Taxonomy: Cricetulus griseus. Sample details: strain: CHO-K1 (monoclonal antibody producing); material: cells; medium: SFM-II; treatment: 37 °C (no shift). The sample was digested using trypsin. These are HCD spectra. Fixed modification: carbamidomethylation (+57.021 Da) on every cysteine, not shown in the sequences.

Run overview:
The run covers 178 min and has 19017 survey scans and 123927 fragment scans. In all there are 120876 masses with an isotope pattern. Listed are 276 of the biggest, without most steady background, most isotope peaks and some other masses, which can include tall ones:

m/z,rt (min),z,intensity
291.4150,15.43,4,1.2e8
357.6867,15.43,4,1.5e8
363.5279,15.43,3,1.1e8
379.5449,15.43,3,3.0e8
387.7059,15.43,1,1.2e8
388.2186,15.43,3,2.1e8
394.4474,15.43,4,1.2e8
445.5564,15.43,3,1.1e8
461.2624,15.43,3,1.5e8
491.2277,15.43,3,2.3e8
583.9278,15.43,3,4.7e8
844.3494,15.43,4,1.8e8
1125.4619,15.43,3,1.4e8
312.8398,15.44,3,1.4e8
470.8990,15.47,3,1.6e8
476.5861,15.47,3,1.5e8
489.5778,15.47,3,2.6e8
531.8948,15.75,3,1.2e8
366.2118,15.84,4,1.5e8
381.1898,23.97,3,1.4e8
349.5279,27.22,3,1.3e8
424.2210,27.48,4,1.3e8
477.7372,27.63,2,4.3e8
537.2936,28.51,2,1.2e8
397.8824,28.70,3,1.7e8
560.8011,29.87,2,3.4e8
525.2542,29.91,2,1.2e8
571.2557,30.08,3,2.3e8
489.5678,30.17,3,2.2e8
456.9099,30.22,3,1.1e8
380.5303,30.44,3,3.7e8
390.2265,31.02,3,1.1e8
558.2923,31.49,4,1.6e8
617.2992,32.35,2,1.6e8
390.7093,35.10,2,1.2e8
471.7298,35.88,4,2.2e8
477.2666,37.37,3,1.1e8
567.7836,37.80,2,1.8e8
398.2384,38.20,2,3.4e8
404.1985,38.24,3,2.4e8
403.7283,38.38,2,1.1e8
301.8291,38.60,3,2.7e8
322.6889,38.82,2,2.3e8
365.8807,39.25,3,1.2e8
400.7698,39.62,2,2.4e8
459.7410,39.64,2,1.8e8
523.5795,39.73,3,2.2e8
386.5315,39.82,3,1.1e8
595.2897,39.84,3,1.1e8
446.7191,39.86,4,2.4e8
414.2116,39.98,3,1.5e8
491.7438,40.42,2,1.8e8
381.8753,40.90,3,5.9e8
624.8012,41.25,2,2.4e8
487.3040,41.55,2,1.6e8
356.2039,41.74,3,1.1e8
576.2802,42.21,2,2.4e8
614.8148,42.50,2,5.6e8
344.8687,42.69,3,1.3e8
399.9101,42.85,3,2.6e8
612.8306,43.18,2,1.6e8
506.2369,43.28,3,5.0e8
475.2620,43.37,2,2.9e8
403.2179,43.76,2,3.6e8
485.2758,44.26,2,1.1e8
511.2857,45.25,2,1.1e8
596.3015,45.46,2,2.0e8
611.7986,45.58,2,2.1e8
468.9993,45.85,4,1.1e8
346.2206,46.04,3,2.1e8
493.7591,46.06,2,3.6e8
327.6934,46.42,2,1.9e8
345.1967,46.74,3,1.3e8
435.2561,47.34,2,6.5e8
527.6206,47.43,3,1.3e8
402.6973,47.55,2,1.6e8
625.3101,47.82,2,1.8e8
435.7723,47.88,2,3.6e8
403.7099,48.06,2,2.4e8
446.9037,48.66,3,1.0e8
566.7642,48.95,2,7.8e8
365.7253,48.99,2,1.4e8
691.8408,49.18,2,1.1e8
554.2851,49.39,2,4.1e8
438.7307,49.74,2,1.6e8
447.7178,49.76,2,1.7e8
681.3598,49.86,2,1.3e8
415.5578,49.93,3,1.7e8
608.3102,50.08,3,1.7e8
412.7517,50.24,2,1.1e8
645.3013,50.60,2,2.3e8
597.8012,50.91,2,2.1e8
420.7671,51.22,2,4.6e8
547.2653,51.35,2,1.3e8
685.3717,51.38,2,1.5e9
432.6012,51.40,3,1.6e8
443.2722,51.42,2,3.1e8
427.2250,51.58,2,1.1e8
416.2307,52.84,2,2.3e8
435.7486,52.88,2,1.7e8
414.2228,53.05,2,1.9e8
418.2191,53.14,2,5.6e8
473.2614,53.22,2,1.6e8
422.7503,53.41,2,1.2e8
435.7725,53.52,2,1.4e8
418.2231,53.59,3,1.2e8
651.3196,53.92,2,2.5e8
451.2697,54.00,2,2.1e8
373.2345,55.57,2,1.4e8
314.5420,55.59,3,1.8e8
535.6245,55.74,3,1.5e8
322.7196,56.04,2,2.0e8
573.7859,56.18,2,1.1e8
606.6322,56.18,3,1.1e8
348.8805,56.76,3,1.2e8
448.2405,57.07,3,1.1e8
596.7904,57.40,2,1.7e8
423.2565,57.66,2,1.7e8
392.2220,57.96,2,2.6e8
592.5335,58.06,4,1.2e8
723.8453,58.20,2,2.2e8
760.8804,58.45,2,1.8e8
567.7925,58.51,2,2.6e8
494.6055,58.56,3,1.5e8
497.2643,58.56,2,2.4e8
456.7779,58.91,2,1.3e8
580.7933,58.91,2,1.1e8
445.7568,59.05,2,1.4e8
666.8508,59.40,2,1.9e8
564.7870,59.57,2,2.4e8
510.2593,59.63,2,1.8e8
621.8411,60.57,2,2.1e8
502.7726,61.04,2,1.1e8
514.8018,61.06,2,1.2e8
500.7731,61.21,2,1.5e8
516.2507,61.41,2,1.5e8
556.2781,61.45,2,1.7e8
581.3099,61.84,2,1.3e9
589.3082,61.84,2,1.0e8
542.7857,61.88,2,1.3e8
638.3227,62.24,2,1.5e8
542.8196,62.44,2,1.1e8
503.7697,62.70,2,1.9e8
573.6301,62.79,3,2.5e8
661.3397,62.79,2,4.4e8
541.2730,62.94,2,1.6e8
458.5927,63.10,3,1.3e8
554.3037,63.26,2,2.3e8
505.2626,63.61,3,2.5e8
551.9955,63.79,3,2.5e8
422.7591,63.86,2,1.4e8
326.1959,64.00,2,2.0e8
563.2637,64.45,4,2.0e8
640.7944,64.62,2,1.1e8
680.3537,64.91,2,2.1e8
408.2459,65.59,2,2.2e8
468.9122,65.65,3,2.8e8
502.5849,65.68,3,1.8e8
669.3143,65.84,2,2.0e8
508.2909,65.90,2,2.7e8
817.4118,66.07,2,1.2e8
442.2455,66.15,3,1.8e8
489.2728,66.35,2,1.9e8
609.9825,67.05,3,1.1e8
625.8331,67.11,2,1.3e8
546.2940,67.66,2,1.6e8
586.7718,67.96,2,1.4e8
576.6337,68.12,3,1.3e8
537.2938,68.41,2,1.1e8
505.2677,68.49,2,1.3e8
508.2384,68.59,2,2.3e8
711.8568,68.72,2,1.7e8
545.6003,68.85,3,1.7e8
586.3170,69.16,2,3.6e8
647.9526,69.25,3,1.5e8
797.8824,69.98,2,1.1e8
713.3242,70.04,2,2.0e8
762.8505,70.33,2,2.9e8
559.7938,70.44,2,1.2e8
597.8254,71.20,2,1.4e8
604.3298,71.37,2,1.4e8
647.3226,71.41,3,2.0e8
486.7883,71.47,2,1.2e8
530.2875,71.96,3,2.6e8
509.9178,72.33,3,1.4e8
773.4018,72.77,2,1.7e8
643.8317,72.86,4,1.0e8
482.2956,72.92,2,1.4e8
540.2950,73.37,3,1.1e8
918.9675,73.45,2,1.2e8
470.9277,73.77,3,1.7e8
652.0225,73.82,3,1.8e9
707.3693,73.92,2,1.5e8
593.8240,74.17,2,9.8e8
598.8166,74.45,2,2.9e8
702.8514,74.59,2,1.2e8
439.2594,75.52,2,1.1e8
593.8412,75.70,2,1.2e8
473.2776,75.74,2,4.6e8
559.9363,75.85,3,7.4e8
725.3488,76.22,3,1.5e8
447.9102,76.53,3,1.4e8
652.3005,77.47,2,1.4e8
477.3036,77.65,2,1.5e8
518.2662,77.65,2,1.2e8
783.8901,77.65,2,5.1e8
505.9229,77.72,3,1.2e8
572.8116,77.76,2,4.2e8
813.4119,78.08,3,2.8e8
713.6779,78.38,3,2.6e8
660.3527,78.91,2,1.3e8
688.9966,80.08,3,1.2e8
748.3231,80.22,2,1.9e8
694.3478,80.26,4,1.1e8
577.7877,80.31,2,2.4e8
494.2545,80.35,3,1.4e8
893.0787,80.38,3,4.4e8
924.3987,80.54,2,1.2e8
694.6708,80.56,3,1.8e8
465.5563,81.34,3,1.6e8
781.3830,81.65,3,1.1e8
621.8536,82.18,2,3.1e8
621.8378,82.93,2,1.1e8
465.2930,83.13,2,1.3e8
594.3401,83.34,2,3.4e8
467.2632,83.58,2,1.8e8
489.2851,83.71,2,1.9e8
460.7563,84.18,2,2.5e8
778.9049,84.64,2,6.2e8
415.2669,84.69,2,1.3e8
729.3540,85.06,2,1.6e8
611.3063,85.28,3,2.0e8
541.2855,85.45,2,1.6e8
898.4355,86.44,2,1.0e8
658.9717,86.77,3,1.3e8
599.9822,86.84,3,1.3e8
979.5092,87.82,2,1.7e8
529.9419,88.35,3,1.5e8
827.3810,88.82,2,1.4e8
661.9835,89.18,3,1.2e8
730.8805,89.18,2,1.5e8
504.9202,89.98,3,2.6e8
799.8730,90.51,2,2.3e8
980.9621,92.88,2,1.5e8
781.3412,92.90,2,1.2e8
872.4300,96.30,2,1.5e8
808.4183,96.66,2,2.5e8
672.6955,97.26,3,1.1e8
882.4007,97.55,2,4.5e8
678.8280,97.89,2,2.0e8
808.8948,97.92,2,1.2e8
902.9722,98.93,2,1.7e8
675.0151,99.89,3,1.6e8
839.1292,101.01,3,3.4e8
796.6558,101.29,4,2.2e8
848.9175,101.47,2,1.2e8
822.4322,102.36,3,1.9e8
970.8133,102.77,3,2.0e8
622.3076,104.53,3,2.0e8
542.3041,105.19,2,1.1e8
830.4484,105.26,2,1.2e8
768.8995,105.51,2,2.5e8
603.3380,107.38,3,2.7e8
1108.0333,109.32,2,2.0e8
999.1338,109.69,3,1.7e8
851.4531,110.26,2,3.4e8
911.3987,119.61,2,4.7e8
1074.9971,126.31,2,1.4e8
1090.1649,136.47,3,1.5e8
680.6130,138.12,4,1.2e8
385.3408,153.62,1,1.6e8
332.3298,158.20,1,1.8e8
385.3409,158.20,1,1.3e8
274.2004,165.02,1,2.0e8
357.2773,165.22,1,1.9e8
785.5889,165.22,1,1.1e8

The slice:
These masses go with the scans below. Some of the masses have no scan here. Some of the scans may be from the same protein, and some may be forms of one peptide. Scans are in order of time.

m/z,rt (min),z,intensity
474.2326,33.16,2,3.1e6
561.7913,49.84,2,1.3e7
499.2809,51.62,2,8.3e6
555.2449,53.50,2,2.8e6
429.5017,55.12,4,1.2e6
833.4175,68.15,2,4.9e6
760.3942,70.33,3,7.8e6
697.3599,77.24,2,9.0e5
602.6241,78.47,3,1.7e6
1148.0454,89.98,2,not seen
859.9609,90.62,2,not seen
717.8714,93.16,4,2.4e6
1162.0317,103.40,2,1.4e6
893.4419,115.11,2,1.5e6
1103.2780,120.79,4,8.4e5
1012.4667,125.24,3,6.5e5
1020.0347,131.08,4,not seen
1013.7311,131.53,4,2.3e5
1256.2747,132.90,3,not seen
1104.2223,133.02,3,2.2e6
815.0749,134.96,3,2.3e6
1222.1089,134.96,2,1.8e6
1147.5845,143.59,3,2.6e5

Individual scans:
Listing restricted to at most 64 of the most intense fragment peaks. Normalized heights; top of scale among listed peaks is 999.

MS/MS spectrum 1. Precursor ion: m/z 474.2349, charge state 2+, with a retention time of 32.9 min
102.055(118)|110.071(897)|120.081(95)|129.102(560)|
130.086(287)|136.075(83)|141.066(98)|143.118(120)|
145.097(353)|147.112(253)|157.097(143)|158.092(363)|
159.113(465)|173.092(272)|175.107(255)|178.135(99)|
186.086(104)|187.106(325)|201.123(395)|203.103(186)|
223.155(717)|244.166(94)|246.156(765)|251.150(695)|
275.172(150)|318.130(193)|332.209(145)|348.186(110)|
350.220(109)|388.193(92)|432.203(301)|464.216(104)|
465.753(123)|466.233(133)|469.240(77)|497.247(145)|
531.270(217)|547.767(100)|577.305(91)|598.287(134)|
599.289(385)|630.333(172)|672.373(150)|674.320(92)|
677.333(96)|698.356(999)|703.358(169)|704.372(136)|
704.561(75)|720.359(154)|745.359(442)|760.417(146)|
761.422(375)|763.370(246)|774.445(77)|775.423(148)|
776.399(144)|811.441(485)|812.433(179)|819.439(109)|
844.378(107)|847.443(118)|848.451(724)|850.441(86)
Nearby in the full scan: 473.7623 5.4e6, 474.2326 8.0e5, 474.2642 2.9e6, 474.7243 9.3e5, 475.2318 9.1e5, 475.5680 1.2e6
Fragment matches: y6 (745.36), y1-NH3 (158.09), y3 (432.20), a2 (175.11), y4 (531.27), b3 (318.13), b2 (203.10), y5 (630.33)
Shortlist:
1. TTDVVPCR, 90%
Protein: Microtubule-associated protein (Map4, A0A8C2LVF8)

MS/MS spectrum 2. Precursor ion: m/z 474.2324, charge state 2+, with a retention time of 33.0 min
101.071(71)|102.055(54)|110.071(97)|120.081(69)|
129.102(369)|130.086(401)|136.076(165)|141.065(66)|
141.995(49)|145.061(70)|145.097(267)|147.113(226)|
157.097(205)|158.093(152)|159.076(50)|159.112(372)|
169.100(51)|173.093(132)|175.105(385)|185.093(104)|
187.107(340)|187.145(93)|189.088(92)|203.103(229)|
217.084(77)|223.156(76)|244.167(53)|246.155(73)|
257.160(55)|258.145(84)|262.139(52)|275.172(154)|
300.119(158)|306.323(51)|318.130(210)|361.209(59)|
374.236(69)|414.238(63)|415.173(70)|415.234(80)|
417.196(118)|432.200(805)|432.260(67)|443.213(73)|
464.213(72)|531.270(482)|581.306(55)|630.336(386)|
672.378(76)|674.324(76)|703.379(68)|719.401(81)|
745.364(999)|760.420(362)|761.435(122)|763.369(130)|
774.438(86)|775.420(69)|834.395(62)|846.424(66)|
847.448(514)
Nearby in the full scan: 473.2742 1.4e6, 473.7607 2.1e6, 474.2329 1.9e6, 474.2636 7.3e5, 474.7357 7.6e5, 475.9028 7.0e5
The same precursor as scan 1 and at about the same time. The peaks in common include scan 1's b2, b3, y3, y4, y5 and y6.
Fragment matches: y6 (745.36), y3 (432.20), y4 (531.27), y5 (630.34), a2 (175.11), b2 (203.10), b3 (318.13), b3-H2O (300.12), y1-NH3 (158.09), b4 (417.20), b2-H2O (185.09), y3-NH3 (415.17), y7 (846.42)
Shortlist:
1. TTDVVPCR, 99%
Protein: Microtubule-associated protein (Map4, A0A8C2LVF8)

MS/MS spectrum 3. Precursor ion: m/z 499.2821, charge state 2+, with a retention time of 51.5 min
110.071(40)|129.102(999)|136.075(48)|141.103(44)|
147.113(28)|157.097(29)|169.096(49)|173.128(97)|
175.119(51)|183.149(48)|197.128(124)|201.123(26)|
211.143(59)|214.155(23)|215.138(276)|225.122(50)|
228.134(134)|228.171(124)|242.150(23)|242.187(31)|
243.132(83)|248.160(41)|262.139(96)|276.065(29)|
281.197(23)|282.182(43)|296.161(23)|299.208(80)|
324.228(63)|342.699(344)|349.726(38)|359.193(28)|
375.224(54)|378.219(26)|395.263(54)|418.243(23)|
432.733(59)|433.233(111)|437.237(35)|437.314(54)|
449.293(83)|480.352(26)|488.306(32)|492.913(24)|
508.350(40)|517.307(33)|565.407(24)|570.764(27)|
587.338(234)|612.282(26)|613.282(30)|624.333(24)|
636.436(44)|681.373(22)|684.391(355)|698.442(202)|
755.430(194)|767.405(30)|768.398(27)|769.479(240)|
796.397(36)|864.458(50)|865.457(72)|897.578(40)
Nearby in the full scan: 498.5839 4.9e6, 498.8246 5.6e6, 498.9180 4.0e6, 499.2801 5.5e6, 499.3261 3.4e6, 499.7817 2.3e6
Fragment matches: y1-H2O (129.10), y6 (684.39), y6 2+ (342.70), a2 (215.14), y5 (587.34), y7 (755.43), b2 (243.13), b2-H2O (225.12), int(IAP) (282.18), y2 (248.16), int(PPIE) (437.24), y1 (147.11), y3-H2O (359.19), y7 2+ (378.22), b3-H2O (296.16)
Shortlist:
1. EIAPPIETK, 99%
Protein: Microtubule-associated protein (Map4, A0A8C2LVF8)
Probable second peptide in the scan: VKAPLLLKD/2 at m/z 498.82, with b2 (228.17), y2 (262.14), b3 (299.21), y3 (375.22), y4 (488.31), y6 (698.44), y7 (769.48), y8 (897.58)

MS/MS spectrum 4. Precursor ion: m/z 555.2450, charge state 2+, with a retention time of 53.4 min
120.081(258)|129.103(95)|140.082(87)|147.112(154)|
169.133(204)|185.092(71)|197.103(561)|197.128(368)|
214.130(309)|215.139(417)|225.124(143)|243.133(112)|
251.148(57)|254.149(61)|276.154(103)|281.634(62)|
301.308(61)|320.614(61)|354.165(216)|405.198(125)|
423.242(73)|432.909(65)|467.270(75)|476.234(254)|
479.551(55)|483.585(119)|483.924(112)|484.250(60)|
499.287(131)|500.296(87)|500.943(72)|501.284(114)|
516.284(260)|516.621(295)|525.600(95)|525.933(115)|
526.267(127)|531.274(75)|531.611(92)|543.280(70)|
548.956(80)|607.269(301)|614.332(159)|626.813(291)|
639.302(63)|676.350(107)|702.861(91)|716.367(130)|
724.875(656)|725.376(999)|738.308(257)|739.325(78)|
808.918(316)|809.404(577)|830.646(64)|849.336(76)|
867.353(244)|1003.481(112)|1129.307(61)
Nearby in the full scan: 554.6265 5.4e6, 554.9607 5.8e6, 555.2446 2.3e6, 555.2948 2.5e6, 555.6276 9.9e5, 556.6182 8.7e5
Fragment matches: a2 (215.14), y5 (607.27), y6 (738.31), y4 (476.23), y7 (867.35), b3-H2O (354.17), y1 (147.11), b2-H2O (225.12), y3 (405.20), b2 (243.13), y2 (276.15), y1-H2O (129.10), y7-H2O (849.34)
Shortlist:
1. ELEMMAEEK, 99%
Protein: Microtubule-associated protein (Map4, A0A8C2LVF8)

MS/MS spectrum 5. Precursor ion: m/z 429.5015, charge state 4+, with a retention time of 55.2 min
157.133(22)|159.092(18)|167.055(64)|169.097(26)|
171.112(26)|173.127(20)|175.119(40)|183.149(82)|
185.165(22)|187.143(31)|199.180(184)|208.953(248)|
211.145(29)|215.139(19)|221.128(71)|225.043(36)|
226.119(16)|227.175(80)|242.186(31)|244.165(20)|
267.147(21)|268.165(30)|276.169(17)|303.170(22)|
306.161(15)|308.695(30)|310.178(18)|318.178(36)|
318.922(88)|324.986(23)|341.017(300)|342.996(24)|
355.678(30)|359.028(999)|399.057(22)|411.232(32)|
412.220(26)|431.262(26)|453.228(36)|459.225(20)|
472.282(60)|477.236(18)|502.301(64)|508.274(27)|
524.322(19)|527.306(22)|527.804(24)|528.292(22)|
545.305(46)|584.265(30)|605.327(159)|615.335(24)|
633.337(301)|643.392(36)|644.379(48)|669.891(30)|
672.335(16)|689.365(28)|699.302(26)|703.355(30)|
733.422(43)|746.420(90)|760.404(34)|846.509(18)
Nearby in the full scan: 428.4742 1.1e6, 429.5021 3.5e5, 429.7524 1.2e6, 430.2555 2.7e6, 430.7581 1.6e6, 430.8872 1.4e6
Fragment matches: y5 (605.33), a2 (221.13), y8 2+ (472.28), b6 (644.38), b5 (545.31), y6 (733.42), y3 (411.23), y12 2+ (669.89), y4 (508.27), y9-NH3 2+ (527.80), b5-NH3 (528.29), b5-H2O (527.31), y5 2+ (303.17), y7 (846.51), y2 (310.18)
Shortlist:
1. TFKPAVQPLKPPTYK, 99%
Protein: 28S ribosomal protein S22, mitochondrial (Mrps22, G3GSW2)
Probable second peptide in the scan: ILMAINGK/2 at m/z 430.26, with b2 (227.18), y3 (318.18), y4 (431.26), y5 (502.30), y6 (633.34), y7 (746.42)

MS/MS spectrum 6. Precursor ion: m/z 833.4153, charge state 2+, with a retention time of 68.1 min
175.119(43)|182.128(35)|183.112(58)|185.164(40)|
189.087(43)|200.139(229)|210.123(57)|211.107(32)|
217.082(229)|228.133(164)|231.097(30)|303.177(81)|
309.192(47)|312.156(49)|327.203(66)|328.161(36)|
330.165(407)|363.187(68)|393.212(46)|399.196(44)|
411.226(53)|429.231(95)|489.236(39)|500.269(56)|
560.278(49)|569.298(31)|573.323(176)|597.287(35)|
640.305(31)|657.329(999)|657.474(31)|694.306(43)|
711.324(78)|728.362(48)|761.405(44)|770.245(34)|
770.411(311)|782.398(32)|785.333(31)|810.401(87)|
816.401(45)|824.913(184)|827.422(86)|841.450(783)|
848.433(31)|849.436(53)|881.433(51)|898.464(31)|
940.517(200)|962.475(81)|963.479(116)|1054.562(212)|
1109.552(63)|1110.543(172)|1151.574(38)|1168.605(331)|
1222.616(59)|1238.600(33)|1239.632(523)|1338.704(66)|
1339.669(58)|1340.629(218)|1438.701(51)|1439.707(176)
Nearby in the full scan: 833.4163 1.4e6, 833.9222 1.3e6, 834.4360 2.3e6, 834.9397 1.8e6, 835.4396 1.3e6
Fragment matches: a2 (200.14), p-NH3 2+ (824.91), y5 (573.32), b2 (228.13), y9 (962.48), y3 (363.19), b3 (327.20), y10 (1109.55), b2-H2O (210.12), b4-NH3 (411.23), y13 (1438.70), b3-H2O (309.19), y7 (761.41), y11 (1238.60), b2-NH3 (211.11), y8 (848.43)
Shortlist:
1. QVVTEFNSSTPLSEK, 99%
Protein: Microtubule-associated protein (Map4, A0A8C2LVF8)

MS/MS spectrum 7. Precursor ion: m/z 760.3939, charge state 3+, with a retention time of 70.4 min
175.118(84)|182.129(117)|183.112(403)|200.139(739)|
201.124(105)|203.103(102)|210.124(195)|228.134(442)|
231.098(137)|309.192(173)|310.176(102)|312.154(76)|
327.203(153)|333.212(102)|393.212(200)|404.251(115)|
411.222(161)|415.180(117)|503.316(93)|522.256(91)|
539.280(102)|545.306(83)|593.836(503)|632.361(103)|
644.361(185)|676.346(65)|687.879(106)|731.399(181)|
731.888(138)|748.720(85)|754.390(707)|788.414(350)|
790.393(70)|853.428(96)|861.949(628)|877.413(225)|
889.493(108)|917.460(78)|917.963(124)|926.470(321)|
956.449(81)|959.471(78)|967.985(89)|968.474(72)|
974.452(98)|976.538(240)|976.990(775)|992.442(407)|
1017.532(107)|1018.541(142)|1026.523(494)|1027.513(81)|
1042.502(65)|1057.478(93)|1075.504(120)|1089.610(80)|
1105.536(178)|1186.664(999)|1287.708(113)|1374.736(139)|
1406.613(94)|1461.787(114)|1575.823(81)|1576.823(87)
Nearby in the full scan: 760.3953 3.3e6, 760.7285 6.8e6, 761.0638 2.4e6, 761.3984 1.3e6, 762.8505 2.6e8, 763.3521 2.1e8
Compared with scan 6, the neutral mass is about 613.34 Da heavier. Shared peaks include that scan's b2 and b3. Moved by the same mass: that scan's y3 to 976.54 (y9 here), y5 to 1186.66 (y11 here), y7 to 1374.74 (y13 here), y8 to 1461.79 (y14 here), y9 to 1575.82 (y15 here).
Fragment matches: y11 (1186.66), y18 2+ (976.99), a2 (200.14), p-H2O 3+ (754.39), y16 2+ (861.95), y11 2+ (593.84), y19 2+ (1026.52), b2 (228.13), int(VT-H2O) (183.11), y15 2+ (788.41), y17 2+ (926.47), y9 (976.54), b2-H2O (210.12), y12 2+ (644.36), y14 2+ (731.40), b3-H2O (309.19), b4-NH3 (411.22), b3 (327.20), y13 (1374.74), int(TE) (231.10), y17-NH3 2+ (917.96), b10-H2O (1075.50), y4 (404.25), y14 (1461.79), y12 (1287.71), y8 (889.49), y19-H2O 2+ (1017.53), y13 2+ (687.88), int(VT) (201.12), y6 (632.36), b5-H2O (539.28), b3-NH3 (310.18), y3 (333.21), int(TE-CO) (203.10), b9-H2O (974.45), y16-NH3 2+ (853.43), y5 (503.32), y18-H2O 2+ (967.99), y15 isotope (1576.82), y10 2+ (545.31), y15 (1575.82), y10 (1089.61), y17-H2O 2+ (917.46), y18-NH3 2+ (968.47)
Shortlist:
1. QVVTEFNSSTPLSEKEVASVK, 99%
Protein: Microtubule-associated protein (Map4, A0A8C2LVF8)
Probable second peptide in the scan: IGDELDSNMELQR/2 at m/z 760.35, with y1 (175.12), b4 (415.18), y5 (676.35), y7 (877.41), y8 (992.44), y9 (1105.54), y12 (1406.61)

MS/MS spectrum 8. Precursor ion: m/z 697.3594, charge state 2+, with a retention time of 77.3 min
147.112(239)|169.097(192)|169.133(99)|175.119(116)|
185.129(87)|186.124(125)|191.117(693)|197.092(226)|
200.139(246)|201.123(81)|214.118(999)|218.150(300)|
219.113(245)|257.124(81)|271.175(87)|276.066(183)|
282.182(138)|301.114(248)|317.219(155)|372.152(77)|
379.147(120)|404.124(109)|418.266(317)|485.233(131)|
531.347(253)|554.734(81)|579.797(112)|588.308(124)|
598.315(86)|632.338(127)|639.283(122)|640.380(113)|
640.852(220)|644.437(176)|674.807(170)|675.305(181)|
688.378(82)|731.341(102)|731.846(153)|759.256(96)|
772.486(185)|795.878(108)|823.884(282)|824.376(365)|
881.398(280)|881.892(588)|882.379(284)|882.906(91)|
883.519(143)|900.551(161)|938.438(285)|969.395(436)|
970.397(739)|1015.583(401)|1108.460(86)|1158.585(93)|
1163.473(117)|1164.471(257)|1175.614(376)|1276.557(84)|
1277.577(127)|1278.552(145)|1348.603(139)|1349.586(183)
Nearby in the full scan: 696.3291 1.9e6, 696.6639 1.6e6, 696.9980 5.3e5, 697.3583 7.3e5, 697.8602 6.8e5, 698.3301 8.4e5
Fragment matches: a2 (191.12), y9 (1015.58), y10 (1175.61), y4 (418.27), y2 (218.15), y5 (531.35), y2-H2O (200.14), b2 (219.11), y1 (147.11), y7 (772.49), y6 (644.44), y8 (900.55), y3 (317.22), y8-NH3 (883.52), int(DQQL) (485.23), y10 2+ (588.31), b3 (379.15), y10-NH3 2+ (579.80), int(CDQ) (404.12), y10-NH3 (1158.59), y2-NH3 (201.12), int(DQQ) (372.15)
Shortlist:
1. AFCDQQLLTVAK, 99%
Protein: Glutamyl-tRNA(Gln) amidotransferase subunit A, mitochondrial (Qrsl1, G3GXJ1)

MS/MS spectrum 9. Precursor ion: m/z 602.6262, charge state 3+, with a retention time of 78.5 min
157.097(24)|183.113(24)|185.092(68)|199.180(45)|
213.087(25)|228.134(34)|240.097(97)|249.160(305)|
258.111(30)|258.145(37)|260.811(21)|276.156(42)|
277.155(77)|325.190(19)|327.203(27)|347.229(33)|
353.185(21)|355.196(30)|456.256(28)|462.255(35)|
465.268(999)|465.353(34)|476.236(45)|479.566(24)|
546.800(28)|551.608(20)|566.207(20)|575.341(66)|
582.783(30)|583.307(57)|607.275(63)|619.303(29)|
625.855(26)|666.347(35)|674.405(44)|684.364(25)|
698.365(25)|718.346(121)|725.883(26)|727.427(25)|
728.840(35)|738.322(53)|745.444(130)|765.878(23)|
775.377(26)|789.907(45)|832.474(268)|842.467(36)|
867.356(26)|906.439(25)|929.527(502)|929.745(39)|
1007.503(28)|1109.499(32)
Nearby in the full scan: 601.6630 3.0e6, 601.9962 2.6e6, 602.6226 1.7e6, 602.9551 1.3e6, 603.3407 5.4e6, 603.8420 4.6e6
Against scan 4, this peptide measures about 696.38 Da heavier. Recurring here: that scan's y2, y4, y5, y6 and y7.
Fragment matches: y12 2+ (718.35), b2-H2O (240.10), y5 (607.28), y6 (738.32), y4 (476.24), y2 (276.16), y2-H2O (258.15), y9 (1109.50), b2 (258.11), y10 2+ (619.30), y7 (867.36), b13 2+ (765.88), b3-H2O (353.19)
Shortlist:
1. EQLPTKELEMMAEEK, 99%
Protein: Microtubule-associated protein (Map4, A0A8C2LVF8)

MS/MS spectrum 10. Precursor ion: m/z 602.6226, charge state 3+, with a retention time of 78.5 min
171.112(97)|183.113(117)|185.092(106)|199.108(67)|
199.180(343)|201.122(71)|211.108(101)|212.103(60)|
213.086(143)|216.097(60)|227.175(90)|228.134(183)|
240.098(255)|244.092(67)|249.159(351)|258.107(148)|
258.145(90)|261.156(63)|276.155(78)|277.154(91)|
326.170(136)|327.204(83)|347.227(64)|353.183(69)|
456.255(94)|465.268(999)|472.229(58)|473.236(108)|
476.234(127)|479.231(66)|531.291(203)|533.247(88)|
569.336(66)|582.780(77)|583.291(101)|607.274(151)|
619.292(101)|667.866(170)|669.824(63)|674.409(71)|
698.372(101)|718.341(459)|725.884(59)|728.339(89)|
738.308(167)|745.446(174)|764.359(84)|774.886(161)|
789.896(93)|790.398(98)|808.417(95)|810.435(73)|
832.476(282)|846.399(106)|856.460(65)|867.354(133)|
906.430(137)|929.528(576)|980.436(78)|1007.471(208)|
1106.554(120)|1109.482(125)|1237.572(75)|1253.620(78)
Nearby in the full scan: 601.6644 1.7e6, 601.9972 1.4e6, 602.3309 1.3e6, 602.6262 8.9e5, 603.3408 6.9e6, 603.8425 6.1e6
The same precursor as scan 9 and at about the same time. Shared peaks include that scan's y2, y4, y5, y6, y7, y9, y10 2+ and y12 2+.
Fragment matches: y12 2+ (718.34), b2-H2O (240.10), y6 (738.31), y13 2+ (774.89), y5 (607.27), b2 (258.11), y7 (867.35), y4 (476.23), y9 (1109.48), int(PTKELE) (698.37), y10 2+ (619.29), b7-H2O (808.42), y2-H2O (258.15), int(PTK) (327.20), y8 (980.44), y2 (276.16), y10 (1237.57), b3-H2O (353.18), y12 3+ (479.23)
Shortlist:
1. EQLPTKELEMMAEEK, 99%
Protein: Microtubule-associated protein (Map4, A0A8C2LVF8)
Probable second peptide in the scan: LYPSAVLDTVK/2 at m/z 603.34, with b2 (277.15), y3 (347.23), y6 (674.41), y7 (745.45), y8 (832.48), y9 (929.53)

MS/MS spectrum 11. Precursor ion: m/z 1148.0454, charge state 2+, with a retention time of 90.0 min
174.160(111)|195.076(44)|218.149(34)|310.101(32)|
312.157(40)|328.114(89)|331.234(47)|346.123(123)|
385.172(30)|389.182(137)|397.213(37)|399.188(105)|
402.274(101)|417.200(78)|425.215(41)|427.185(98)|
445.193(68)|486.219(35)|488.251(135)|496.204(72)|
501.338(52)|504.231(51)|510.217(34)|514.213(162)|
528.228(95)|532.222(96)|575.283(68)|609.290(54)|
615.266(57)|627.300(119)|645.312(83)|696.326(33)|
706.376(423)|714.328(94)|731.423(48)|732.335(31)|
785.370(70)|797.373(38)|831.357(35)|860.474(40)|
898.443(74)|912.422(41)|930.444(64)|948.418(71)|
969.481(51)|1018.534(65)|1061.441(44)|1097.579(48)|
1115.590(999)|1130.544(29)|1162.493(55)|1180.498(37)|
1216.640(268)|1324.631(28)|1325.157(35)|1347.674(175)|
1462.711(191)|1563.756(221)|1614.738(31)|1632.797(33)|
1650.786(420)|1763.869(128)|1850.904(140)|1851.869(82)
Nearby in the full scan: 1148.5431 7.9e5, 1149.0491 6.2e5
Fragment matches: y11 (1115.59), y16 (1650.79), y12 (1216.64), y15 (1563.76), y14 (1462.71), y13 (1347.67), b5-H2O (514.21), y18 (1850.90), y17 (1763.87), b3 (346.12), b6-H2O (627.30), y4 (402.27), b4-H2O (427.19), b5 (532.22), b7-H2O (714.33), b3-H2O (328.11), b6 (645.31), a4 (417.20), b9 (948.42), b4 (445.19), y10 (1018.53), b11-H2O (1162.49), y5 (501.34), a5 (504.23), y7 (731.42), y11-H2O (1097.58), y3 (331.23), b10-H2O (1061.44), y8 (860.47), b11 (1180.50), int(PGTET) (486.22), y2 (218.15), y16-H2O (1632.80), b7 (732.34), int(PGTE) (385.17)
Shortlist:
1. ETDVSLSTDMTPGTETEVALAK, 99%
Protein: Microtubule-associated protein (Map4, A0A8C2LVF8)

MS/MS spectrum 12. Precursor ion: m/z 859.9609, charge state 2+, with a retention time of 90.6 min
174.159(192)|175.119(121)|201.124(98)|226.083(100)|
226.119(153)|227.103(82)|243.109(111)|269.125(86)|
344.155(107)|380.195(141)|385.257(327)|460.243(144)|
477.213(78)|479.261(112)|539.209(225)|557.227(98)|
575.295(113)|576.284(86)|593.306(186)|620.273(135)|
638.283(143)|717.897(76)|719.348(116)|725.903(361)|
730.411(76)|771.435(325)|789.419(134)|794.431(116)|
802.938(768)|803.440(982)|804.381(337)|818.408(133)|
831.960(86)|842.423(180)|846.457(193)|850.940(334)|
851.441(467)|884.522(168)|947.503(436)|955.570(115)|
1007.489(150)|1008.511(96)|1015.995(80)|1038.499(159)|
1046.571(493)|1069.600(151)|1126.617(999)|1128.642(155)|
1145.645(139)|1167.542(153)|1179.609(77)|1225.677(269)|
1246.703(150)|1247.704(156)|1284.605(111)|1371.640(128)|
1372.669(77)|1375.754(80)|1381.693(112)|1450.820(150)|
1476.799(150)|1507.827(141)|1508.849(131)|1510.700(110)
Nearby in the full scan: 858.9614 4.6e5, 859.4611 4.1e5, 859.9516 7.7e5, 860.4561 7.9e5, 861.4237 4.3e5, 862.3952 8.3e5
Fragment matches: y11 (1126.62), y16 2+ isotope (803.44), y16 2+ (802.94), p-NH3 2+ (851.44), y14 2+ (725.90), y3 (385.26), y7 (771.44), y12 (1225.68), b7 (593.31), y8 (884.52), y10 (1069.60), y14 (1450.82), y15 (1507.83), int(PGPQ) (380.20), y1 (175.12), y16-NH3 2+ (794.43), y9 (955.57), b7-H2O (575.30), int(PGPQV) (479.26), b4 (269.13), b7-NH3 (576.28), b6-NH3 (477.21)
Shortlist:
1. GGPGPQVGNALGSLEPLR, 99%
Protein: Actin-related protein 5 (Actr5, A0A9J7G601)
Probable second peptide in the scan: QNTETVVTGSLDDLVK/2 at m/z 859.94, with b2 (243.11), b3 (344.16), y8 (846.46), y9 (947.50), y10 (1046.57), y11 (1145.65)

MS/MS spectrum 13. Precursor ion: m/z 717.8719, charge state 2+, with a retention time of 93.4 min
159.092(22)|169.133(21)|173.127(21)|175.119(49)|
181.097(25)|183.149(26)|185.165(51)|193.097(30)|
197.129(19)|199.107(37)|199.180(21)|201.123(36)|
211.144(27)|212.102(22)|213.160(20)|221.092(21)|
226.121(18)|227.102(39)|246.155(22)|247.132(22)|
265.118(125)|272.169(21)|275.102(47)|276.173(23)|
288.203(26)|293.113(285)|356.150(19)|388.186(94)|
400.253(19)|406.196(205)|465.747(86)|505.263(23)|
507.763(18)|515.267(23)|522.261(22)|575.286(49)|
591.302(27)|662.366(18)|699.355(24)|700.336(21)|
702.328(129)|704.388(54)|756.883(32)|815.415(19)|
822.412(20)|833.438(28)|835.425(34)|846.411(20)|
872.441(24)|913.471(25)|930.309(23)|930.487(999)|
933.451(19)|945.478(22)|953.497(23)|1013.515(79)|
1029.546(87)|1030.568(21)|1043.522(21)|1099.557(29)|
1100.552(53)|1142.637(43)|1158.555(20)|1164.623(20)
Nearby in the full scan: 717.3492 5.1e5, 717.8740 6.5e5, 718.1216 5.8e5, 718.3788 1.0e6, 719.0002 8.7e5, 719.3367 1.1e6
Fragment matches: y8 (930.49), b2 (293.11), b3 (406.20), a2 (265.12), b3-H2O (388.19), y9 (1029.55), y8 2+ (465.75), y6 (704.39), int(LV-CO) (185.17), y1 (175.12), b2-H2O (275.10), y10 (1142.64), int(PE) (227.10), int(PE-CO) (199.11), int(LS) (201.12), y7 (833.44), y5 (591.30), y2 (288.20), b8-H2O (913.47), b4 (505.26), int(LS-CO) (173.13), int(VP-CO) (169.13), int(LV) (213.16), y7-H2O (815.42), int(VP) (197.13)
Shortlist:
1. EYLVPELSSEIR, 99%
Protein: Glutamyl-tRNA(Gln) amidotransferase subunit A, mitochondrial (Qrsl1, G3GXJ1)

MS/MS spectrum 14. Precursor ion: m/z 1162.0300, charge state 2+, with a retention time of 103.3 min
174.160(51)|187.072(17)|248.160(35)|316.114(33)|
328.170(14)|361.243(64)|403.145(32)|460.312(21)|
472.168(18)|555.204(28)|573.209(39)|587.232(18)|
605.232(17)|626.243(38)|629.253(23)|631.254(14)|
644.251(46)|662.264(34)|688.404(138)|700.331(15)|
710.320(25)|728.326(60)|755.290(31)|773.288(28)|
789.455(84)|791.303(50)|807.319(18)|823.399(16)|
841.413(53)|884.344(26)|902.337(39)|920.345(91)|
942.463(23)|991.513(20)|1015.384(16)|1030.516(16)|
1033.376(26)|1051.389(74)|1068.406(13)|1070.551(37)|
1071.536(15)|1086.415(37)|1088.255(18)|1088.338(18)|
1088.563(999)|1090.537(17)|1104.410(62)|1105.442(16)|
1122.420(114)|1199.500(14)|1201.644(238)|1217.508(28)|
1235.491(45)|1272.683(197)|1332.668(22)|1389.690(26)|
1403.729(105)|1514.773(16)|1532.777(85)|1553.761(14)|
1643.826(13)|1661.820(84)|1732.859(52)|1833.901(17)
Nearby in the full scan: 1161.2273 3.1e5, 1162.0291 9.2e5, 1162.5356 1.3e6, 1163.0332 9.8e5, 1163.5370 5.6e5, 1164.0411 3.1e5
Fragment matches: y10 (1088.56), y11 (1201.64), y12 (1272.68), y6 (688.40), b11 (1122.42), y13 (1403.73), b9 (920.35), y14 (1532.78), y7 (789.46), y15 (1661.82), b10 (1051.39), y3 (361.24), b11-H2O (1104.41), y16 (1732.86), b8 (791.30), b7-H2O (644.25), b12 (1235.49), b9-H2O (902.34), b6-H2O (573.21), y10-H2O (1070.55), y2 (248.16), b7 (662.26), b3 (316.11), b4 (403.15), b12-H2O (1217.51), b8-H2O (773.29), b10-H2O (1033.38), y4 (460.31), y9 (991.51), b5-H2O (472.17), y17 (1833.90), b2 (187.07), y14-H2O (1514.77), y10-NH3 (1071.54), int(PMV) (328.17)
Shortlist:
1. DAESSTAEEMALPSDTPMVLTK, 99%
Protein: Microtubule-associated protein (Map4, A0A8C2LVF8)

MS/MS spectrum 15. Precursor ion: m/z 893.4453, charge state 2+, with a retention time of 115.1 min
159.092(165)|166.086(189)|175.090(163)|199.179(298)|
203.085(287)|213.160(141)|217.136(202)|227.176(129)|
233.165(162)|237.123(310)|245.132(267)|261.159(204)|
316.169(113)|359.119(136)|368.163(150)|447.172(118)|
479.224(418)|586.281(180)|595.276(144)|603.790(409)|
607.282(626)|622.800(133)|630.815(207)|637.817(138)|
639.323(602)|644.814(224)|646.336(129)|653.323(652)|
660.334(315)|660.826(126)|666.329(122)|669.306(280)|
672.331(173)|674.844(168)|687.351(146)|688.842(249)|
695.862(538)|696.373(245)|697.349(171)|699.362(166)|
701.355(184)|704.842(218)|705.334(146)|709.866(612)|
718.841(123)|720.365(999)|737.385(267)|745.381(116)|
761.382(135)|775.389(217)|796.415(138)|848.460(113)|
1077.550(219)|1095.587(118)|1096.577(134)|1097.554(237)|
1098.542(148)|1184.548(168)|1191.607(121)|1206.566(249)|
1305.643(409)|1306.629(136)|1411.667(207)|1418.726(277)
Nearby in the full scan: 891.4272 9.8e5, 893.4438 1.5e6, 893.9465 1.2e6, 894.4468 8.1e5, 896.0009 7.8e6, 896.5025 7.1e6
Fragment matches: none
Shortlist: unassigned

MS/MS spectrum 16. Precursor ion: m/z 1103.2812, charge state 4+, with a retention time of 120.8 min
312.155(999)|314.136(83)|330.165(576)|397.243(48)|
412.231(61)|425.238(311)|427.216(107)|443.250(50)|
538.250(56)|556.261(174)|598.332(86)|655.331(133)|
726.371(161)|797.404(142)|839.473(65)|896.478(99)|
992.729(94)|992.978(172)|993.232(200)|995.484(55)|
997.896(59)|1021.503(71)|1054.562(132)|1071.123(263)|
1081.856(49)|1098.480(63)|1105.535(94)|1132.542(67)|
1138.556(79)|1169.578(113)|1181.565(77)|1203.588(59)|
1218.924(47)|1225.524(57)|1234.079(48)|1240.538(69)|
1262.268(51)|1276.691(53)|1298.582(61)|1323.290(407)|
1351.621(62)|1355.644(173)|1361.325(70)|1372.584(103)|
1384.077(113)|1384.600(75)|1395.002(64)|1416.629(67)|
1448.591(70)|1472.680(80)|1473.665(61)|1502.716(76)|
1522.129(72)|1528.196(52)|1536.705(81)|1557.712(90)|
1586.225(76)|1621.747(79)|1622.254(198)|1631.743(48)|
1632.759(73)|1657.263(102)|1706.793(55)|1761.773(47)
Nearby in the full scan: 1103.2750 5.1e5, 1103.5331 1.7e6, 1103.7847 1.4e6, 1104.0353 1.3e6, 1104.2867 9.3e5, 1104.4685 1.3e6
Fragment matches: b3-H2O (312.16), b3 (330.17), y35 3+ (1323.29), b4-H2O (425.24), y28 2+ isotope (1622.25), int(PSELE) (556.26), y12 (1355.64), int(PSELEV) (655.33), y9 (1054.56), y10 (1169.58), int(LPSE) (427.22), y29 2+ (1657.26), y5 (598.33), int(PSE) (314.14), y26 2+ (1536.71), y25 2+ (1472.68), y28 2+ (1621.75), y13 (1502.72), y27 2+ (1586.23), y14 isotope (1632.76), y7 (839.47), y23 2+ (1351.62), y3 (412.23), y30 2+ (1706.79), y26-NH3 2+ (1528.20), b4 (443.25), y14 (1631.74), y32 3+ (1218.92)
Shortlist:
1. DITLPSELEVAAVQIENKENEQAQEEFGEDSQLQSVQHK, 90%
Protein: Microtubule-associated protein (Map4, A0A8C2LVF8)

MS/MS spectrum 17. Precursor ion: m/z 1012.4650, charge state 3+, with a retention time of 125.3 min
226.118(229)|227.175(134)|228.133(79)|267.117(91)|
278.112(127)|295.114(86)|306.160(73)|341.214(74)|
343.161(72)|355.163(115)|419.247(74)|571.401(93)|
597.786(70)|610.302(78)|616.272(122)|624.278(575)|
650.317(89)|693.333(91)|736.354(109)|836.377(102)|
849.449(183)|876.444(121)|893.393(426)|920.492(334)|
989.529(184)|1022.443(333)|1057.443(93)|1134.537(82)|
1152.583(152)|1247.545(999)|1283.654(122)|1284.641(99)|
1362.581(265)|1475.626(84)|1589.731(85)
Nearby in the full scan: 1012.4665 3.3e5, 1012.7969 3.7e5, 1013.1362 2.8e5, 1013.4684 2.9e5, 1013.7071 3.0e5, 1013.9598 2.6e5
Fragment matches: y11 (1247.55), y11 2+ (624.28), y8 (893.39), y9 (1022.44), y12 (1362.58), int(PQ) (226.12), b10 (989.53), b11 (1152.58), b2 (227.18), int(YN) (278.11), b12 (1283.65), b9 (876.44), int(PQE) (355.16), y7 (836.38), int(YM-CO) (267.12), y5 (650.32), int(YM) (295.11), y14 (1589.73), int(NL) (228.13), y3 (419.25), y2 (306.16), int(NLD) (343.16)
Shortlist:
1. LLVGASDGYLYMYNLDPQEGGECALMR, 99%
Protein: WD repeat domain phosphoinositide-interacting protein 2 (Wipi2, G3GVD7)

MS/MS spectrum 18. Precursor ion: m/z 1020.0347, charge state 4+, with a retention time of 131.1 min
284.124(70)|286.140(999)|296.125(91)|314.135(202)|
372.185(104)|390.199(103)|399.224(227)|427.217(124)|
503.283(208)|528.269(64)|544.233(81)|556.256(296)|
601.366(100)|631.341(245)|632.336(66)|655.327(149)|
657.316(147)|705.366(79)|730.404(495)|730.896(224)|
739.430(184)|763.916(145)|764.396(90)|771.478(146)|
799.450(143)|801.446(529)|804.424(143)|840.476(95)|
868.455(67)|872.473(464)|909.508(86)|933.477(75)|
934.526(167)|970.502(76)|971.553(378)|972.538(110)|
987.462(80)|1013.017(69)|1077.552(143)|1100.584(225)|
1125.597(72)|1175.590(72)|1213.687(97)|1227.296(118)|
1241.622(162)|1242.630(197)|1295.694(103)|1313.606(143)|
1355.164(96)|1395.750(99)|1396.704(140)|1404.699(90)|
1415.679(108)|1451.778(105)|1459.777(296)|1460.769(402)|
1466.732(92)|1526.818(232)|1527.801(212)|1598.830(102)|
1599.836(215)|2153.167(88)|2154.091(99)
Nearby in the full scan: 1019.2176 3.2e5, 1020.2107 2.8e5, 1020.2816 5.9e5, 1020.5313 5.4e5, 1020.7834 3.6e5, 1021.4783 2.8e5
Fragment matches: b3 (286.14), y7 (801.45), y6 (730.40), y9 (971.55), y5 (631.34), y14 (1526.82), b4 (399.22), y4 (503.28), int(PSE) (314.14), int(PSELEV) (655.33), int(LPSE) (427.22), y3-H2O (372.19), y3 (390.20), y11 (1213.69), int(PSE-H2O) (296.13)
Shortlist:
1. DAVLPSETELTLDNNVTPAKDITLPSELEVAAVQIENK, 90%
Protein: Microtubule-associated protein (Map4, A0A8C2LVF8)
Probable second peptide in the scan: KLDVTIEPSEEPLFPADELYGIVGANLK/3 at m/z 1019.86, with y6 (601.37), y8 (771.48), b7 (799.45), b11 (1241.62), y14 (1459.78), b14 (1598.83)

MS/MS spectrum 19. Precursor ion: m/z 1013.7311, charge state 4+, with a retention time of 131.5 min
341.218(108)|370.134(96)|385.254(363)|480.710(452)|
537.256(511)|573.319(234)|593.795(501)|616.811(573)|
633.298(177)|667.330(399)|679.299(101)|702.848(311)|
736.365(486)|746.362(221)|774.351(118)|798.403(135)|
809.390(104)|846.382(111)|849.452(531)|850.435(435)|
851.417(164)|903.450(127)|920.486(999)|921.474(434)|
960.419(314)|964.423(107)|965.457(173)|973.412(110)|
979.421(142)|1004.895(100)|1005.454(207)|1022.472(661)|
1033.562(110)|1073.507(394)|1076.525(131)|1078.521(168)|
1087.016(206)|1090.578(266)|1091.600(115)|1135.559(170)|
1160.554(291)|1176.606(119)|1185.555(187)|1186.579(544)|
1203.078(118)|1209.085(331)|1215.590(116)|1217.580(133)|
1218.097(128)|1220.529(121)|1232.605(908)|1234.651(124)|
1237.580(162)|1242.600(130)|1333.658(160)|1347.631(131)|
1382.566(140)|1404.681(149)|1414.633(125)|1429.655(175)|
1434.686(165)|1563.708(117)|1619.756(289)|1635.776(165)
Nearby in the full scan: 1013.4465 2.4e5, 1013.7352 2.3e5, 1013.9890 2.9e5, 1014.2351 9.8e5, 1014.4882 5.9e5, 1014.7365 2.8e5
Fragment matches: y11 (1232.61), y9 (1022.47), y11 2+ (616.81), b11 (1186.58), b10 2+ (537.26), b11 2+ (593.80), b9 2+ (480.71), y7 (850.44), b12 2+ (667.33), b10 (1073.51), y3 (385.25), y23 2+ (1209.09), b9 (960.42), b13 2+ (702.85), b23 2+ (1160.55), y15 (1619.76), y5 (573.32), b14 2+ (746.36), y9-NH3 (1005.45), b22 2+ (1087.02), y8 (965.46), y10 (1135.56), b22-NH3 2+ (1078.52), y13 (1434.69), b16 (1635.78), y24 2+ (1237.58), b12 (1333.66), b13 (1404.68), y12 (1347.63), b7 (774.35), y11-NH3 (1215.59), b16-H2O 2+ (809.39)
Shortlist:
1. VHHDDGLADLLFASSGPPNASAFIGQSDPLGDNYGMLPR, 99%
Protein: Microtubule-associated protein (Map4, A0A8C2LVF8)

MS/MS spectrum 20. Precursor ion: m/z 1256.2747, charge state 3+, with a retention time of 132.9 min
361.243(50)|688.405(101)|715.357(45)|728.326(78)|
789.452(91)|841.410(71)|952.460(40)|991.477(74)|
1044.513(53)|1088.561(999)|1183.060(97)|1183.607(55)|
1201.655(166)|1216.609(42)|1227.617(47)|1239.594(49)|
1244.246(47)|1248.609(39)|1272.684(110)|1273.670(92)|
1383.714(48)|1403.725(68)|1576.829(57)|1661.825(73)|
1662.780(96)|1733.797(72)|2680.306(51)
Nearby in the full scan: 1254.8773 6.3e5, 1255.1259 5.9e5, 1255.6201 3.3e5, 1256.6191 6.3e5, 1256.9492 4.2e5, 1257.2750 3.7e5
Relative to scan 14, the neutral mass is about 1443.76 Da heavier. Recurring here: scan 14's y3, y6, y7, y10, y11, y12 and y13.
Fragment matches: y10 (1088.56), y11 (1201.66), y12 (1272.68), y6 (688.41), y7 (789.45), y13 (1403.73), b21-H2O 2+ (1044.51), y3 (361.24), b12-H2O (1227.62), y18-NH3 2+ (952.46)
Shortlist:
1. GMVSLSEIEVSLAKDAESSTAEEMALPSDTPMVLTK, 60%
2. something unlisted, 40%
Protein: Microtubule-associated protein (Map4, A0A8C2LVF8), if the peptide is right

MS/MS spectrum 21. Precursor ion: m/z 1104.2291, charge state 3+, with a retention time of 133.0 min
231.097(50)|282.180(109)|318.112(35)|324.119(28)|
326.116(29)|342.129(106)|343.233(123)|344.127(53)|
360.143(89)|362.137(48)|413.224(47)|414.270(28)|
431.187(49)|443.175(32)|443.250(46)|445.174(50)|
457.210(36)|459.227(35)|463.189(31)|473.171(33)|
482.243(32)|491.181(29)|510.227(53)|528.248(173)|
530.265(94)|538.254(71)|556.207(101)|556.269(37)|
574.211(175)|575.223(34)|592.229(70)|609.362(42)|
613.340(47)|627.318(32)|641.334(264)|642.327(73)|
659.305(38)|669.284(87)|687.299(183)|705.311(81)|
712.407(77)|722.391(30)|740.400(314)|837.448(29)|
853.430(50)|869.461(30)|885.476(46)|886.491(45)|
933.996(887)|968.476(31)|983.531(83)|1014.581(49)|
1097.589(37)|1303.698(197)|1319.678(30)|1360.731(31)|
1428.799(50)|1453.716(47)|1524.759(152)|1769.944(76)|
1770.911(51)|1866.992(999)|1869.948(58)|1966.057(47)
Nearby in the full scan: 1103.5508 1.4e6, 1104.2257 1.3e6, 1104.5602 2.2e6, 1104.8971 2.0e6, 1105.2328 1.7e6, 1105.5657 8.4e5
Fragment matches: y17 (1866.99), y17 2+ (934.00), int(PIAMDL) (641.33), y24 2+ (1303.70), b6-H2O (687.30), b5-H2O (574.21), int(PIAMD) (528.25), b28-NH3 2+ (1524.76), y3 (343.23), int(PIA) (282.18), b3-H2O (342.13), b3 (360.14), y18 2+ (983.53), b6 (705.31), y16 (1769.94), b5 (592.23), int(TEM-H2O) (344.13), b2 (231.10), y13 (1428.80), y9 (1014.58), int(TEM) (362.14), int(PIAM) (413.22), y18 (1966.06), y16 2+ (885.48), y8 (886.49), y20 2+ (1097.59), int(AMD) (318.11), int(MDLV) (459.23), b4-H2O (473.17), a4 (463.19), b9-H2O (968.48), y8-NH3 (869.46), b4 (491.18), y4 (414.27)
Shortlist:
1. ETEMTLPIAMDLVPPEDMALVKETELAPVK, 90%
Protein: Microtubule-associated protein (Map4, A0A8C2LVF8)

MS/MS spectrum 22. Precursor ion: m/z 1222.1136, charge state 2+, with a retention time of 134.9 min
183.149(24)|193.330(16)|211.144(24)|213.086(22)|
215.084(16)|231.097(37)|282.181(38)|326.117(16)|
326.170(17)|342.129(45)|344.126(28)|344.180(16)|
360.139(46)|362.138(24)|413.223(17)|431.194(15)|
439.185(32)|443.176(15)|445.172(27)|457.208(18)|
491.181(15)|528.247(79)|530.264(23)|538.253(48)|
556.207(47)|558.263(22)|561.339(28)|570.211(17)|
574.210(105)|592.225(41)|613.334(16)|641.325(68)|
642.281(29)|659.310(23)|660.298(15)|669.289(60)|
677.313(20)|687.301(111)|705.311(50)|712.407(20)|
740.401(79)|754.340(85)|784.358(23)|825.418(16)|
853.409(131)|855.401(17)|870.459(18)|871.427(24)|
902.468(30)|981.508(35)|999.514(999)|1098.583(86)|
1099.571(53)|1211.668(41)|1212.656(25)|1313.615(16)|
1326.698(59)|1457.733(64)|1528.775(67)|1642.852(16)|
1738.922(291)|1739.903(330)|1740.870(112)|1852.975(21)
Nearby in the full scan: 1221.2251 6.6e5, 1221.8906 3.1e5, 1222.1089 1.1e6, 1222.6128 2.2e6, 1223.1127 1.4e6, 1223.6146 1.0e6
Compared with scan 21, this peptide measures about 867.45 Da lighter. Recurring here: that scan's b2, b3, b4, b5 and b6. Shifted by that mass: scan 21's y13 to 561.34 (y5 here), y18 to 1098.58 (y10 here).
Fragment matches: y9 (999.51), y16 (1738.92), b6-H2O (687.30), b5-H2O (574.21), y10 (1098.58), int(PIAMD) (528.25), y14 (1528.78), y13 (1457.73), y12 (1326.70), b6 (705.31), b3 (360.14), b3-H2O (342.13), b5 (592.23), y11 (1211.67), int(PIA) (282.18), b2 (231.10), y9-H2O (981.51), y8 (902.47), y5 (561.34), int(TEM-H2O) (344.13), int(TEM) (362.14), int(LP-CO) (183.15), int(LP) (211.14), b7-H2O (784.36), b2-H2O (213.09), a6 (677.31), int(PIAM) (413.22), b4 (491.18), int(IAMD) (431.19)
Shortlist:
1. ETEMTLPIAMDLVPPEDMALVK, 99%
Protein: Microtubule-associated protein (Map4, A0A8C2LVF8)

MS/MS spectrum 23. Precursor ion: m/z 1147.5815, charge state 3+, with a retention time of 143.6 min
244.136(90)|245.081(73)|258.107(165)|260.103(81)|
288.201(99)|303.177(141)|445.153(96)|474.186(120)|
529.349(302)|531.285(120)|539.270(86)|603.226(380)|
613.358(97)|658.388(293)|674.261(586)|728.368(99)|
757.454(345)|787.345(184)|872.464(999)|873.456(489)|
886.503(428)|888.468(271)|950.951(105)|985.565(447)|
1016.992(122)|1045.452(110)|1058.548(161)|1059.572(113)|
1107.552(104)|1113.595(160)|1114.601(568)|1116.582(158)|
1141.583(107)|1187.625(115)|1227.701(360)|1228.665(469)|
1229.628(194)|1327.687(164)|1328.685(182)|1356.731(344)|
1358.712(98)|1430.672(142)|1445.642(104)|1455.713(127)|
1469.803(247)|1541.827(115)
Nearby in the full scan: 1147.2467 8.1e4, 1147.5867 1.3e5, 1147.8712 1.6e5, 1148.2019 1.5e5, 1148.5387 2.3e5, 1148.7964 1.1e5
Fragment matches: b7 (872.46), b9 (1114.60), y8 (985.57), y7 (886.50), y10 (1227.70), y6 (757.45), y11 (1356.73), y4 (529.35), y5 (658.39), y12 (1469.80), b10 (1229.63), b11 (1328.69), p-H2O 3+ (1141.58), b16 2+ (950.95), y2 (288.20), b5 (613.36)
Shortlist:
1. KLEELMQQ[Deamidated]LDVQADEEALELEVEVEQLLR, 45%
2. KLEELMQ[Deamidated]QLDVQADEEALELEVEVEQLLR, 20%
3. KLEELMQQLDVQ[Deamidated]ADEEALELEVEVEQLLR, 15%
4. KLEELMQQLDVQADEEALELEVEVEQLLR picked at isotope +1, 5%
5. something unlisted, 15%
Protein: RAB6-interacting golgin (Gorab, G3HPM4)

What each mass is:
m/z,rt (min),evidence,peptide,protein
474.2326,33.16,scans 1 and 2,TTDVVPCR,Map4
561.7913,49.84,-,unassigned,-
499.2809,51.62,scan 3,EIAPPIETK,Map4
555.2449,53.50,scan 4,ELEMMAEEK,Map4
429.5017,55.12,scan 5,TFKPAVQPLKPPTYK,Mrps22
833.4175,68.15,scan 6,QVVTEFNSSTPLSEK,Map4
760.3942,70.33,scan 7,QVVTEFNSSTPLSEKEVASVK,Map4
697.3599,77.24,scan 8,AFCDQQLLTVAK,Qrsl1
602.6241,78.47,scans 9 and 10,EQLPTKELEMMAEEK,Map4
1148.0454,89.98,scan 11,ETDVSLSTDMTPGTETEVALAK,Map4
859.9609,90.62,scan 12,GGPGPQVGNALGSLEPLR,Actr5
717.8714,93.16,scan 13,EYLVPELSSEIR,Qrsl1
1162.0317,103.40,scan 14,DAESSTAEEMALPSDTPMVLTK,Map4
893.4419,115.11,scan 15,unassigned,-
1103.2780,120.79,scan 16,DITLPSELEVAAVQIENKENEQAQEEFGEDSQLQSVQHK,Map4
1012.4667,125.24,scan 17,LLVGASDGYLYMYNLDPQEGGECALMR,Wipi2
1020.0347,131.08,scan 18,DAVLPSETELTLDNNVTPAKDITLPSELEVAAVQIENK,Map4
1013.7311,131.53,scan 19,VHHDDGLADLLFASSGPPNASAFIGQSDPLGDNYGMLPR,Map4
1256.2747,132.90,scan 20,GMVSLSEIEVSLAKDAESSTAEEMALPSDTPMVLTK (uncertain),"Map4, if the peptide is right"
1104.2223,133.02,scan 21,ETEMTLPIAMDLVPPEDMALVKETELAPVK,Map4
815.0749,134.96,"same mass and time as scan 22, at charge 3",ETEMTLPIAMDLVPPEDMALVK,Map4
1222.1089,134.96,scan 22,ETEMTLPIAMDLVPPEDMALVK,Map4
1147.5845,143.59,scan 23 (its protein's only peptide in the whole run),KLEELMQQ[Deamidated]LDVQADEEALELEVEVEQLLR (modification uncertain),Gorab (rests on one peptide)

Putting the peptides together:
- Scans 1, 2, 3, 4, 6, 7, 9, 10, 11, 14, 16, 18, 19, 21 and 22: 13 peptides of Microtubule-associated protein (Map4, A0A8C2LVF8). These scans cover residues 143-181, 234-278, 355-384, 399-420, 449-457, 485-505 and 520-578 of its 1112 residues. Scan 20 may belong here too.
- Scans 8 and 13: 2 peptides of Glutamyl-tRNA(Gln) amidotransferase subunit A, mitochondrial (Qrsl1, G3GXJ1). These scans cover residues 280-291 and 477-488 of its 523 residues.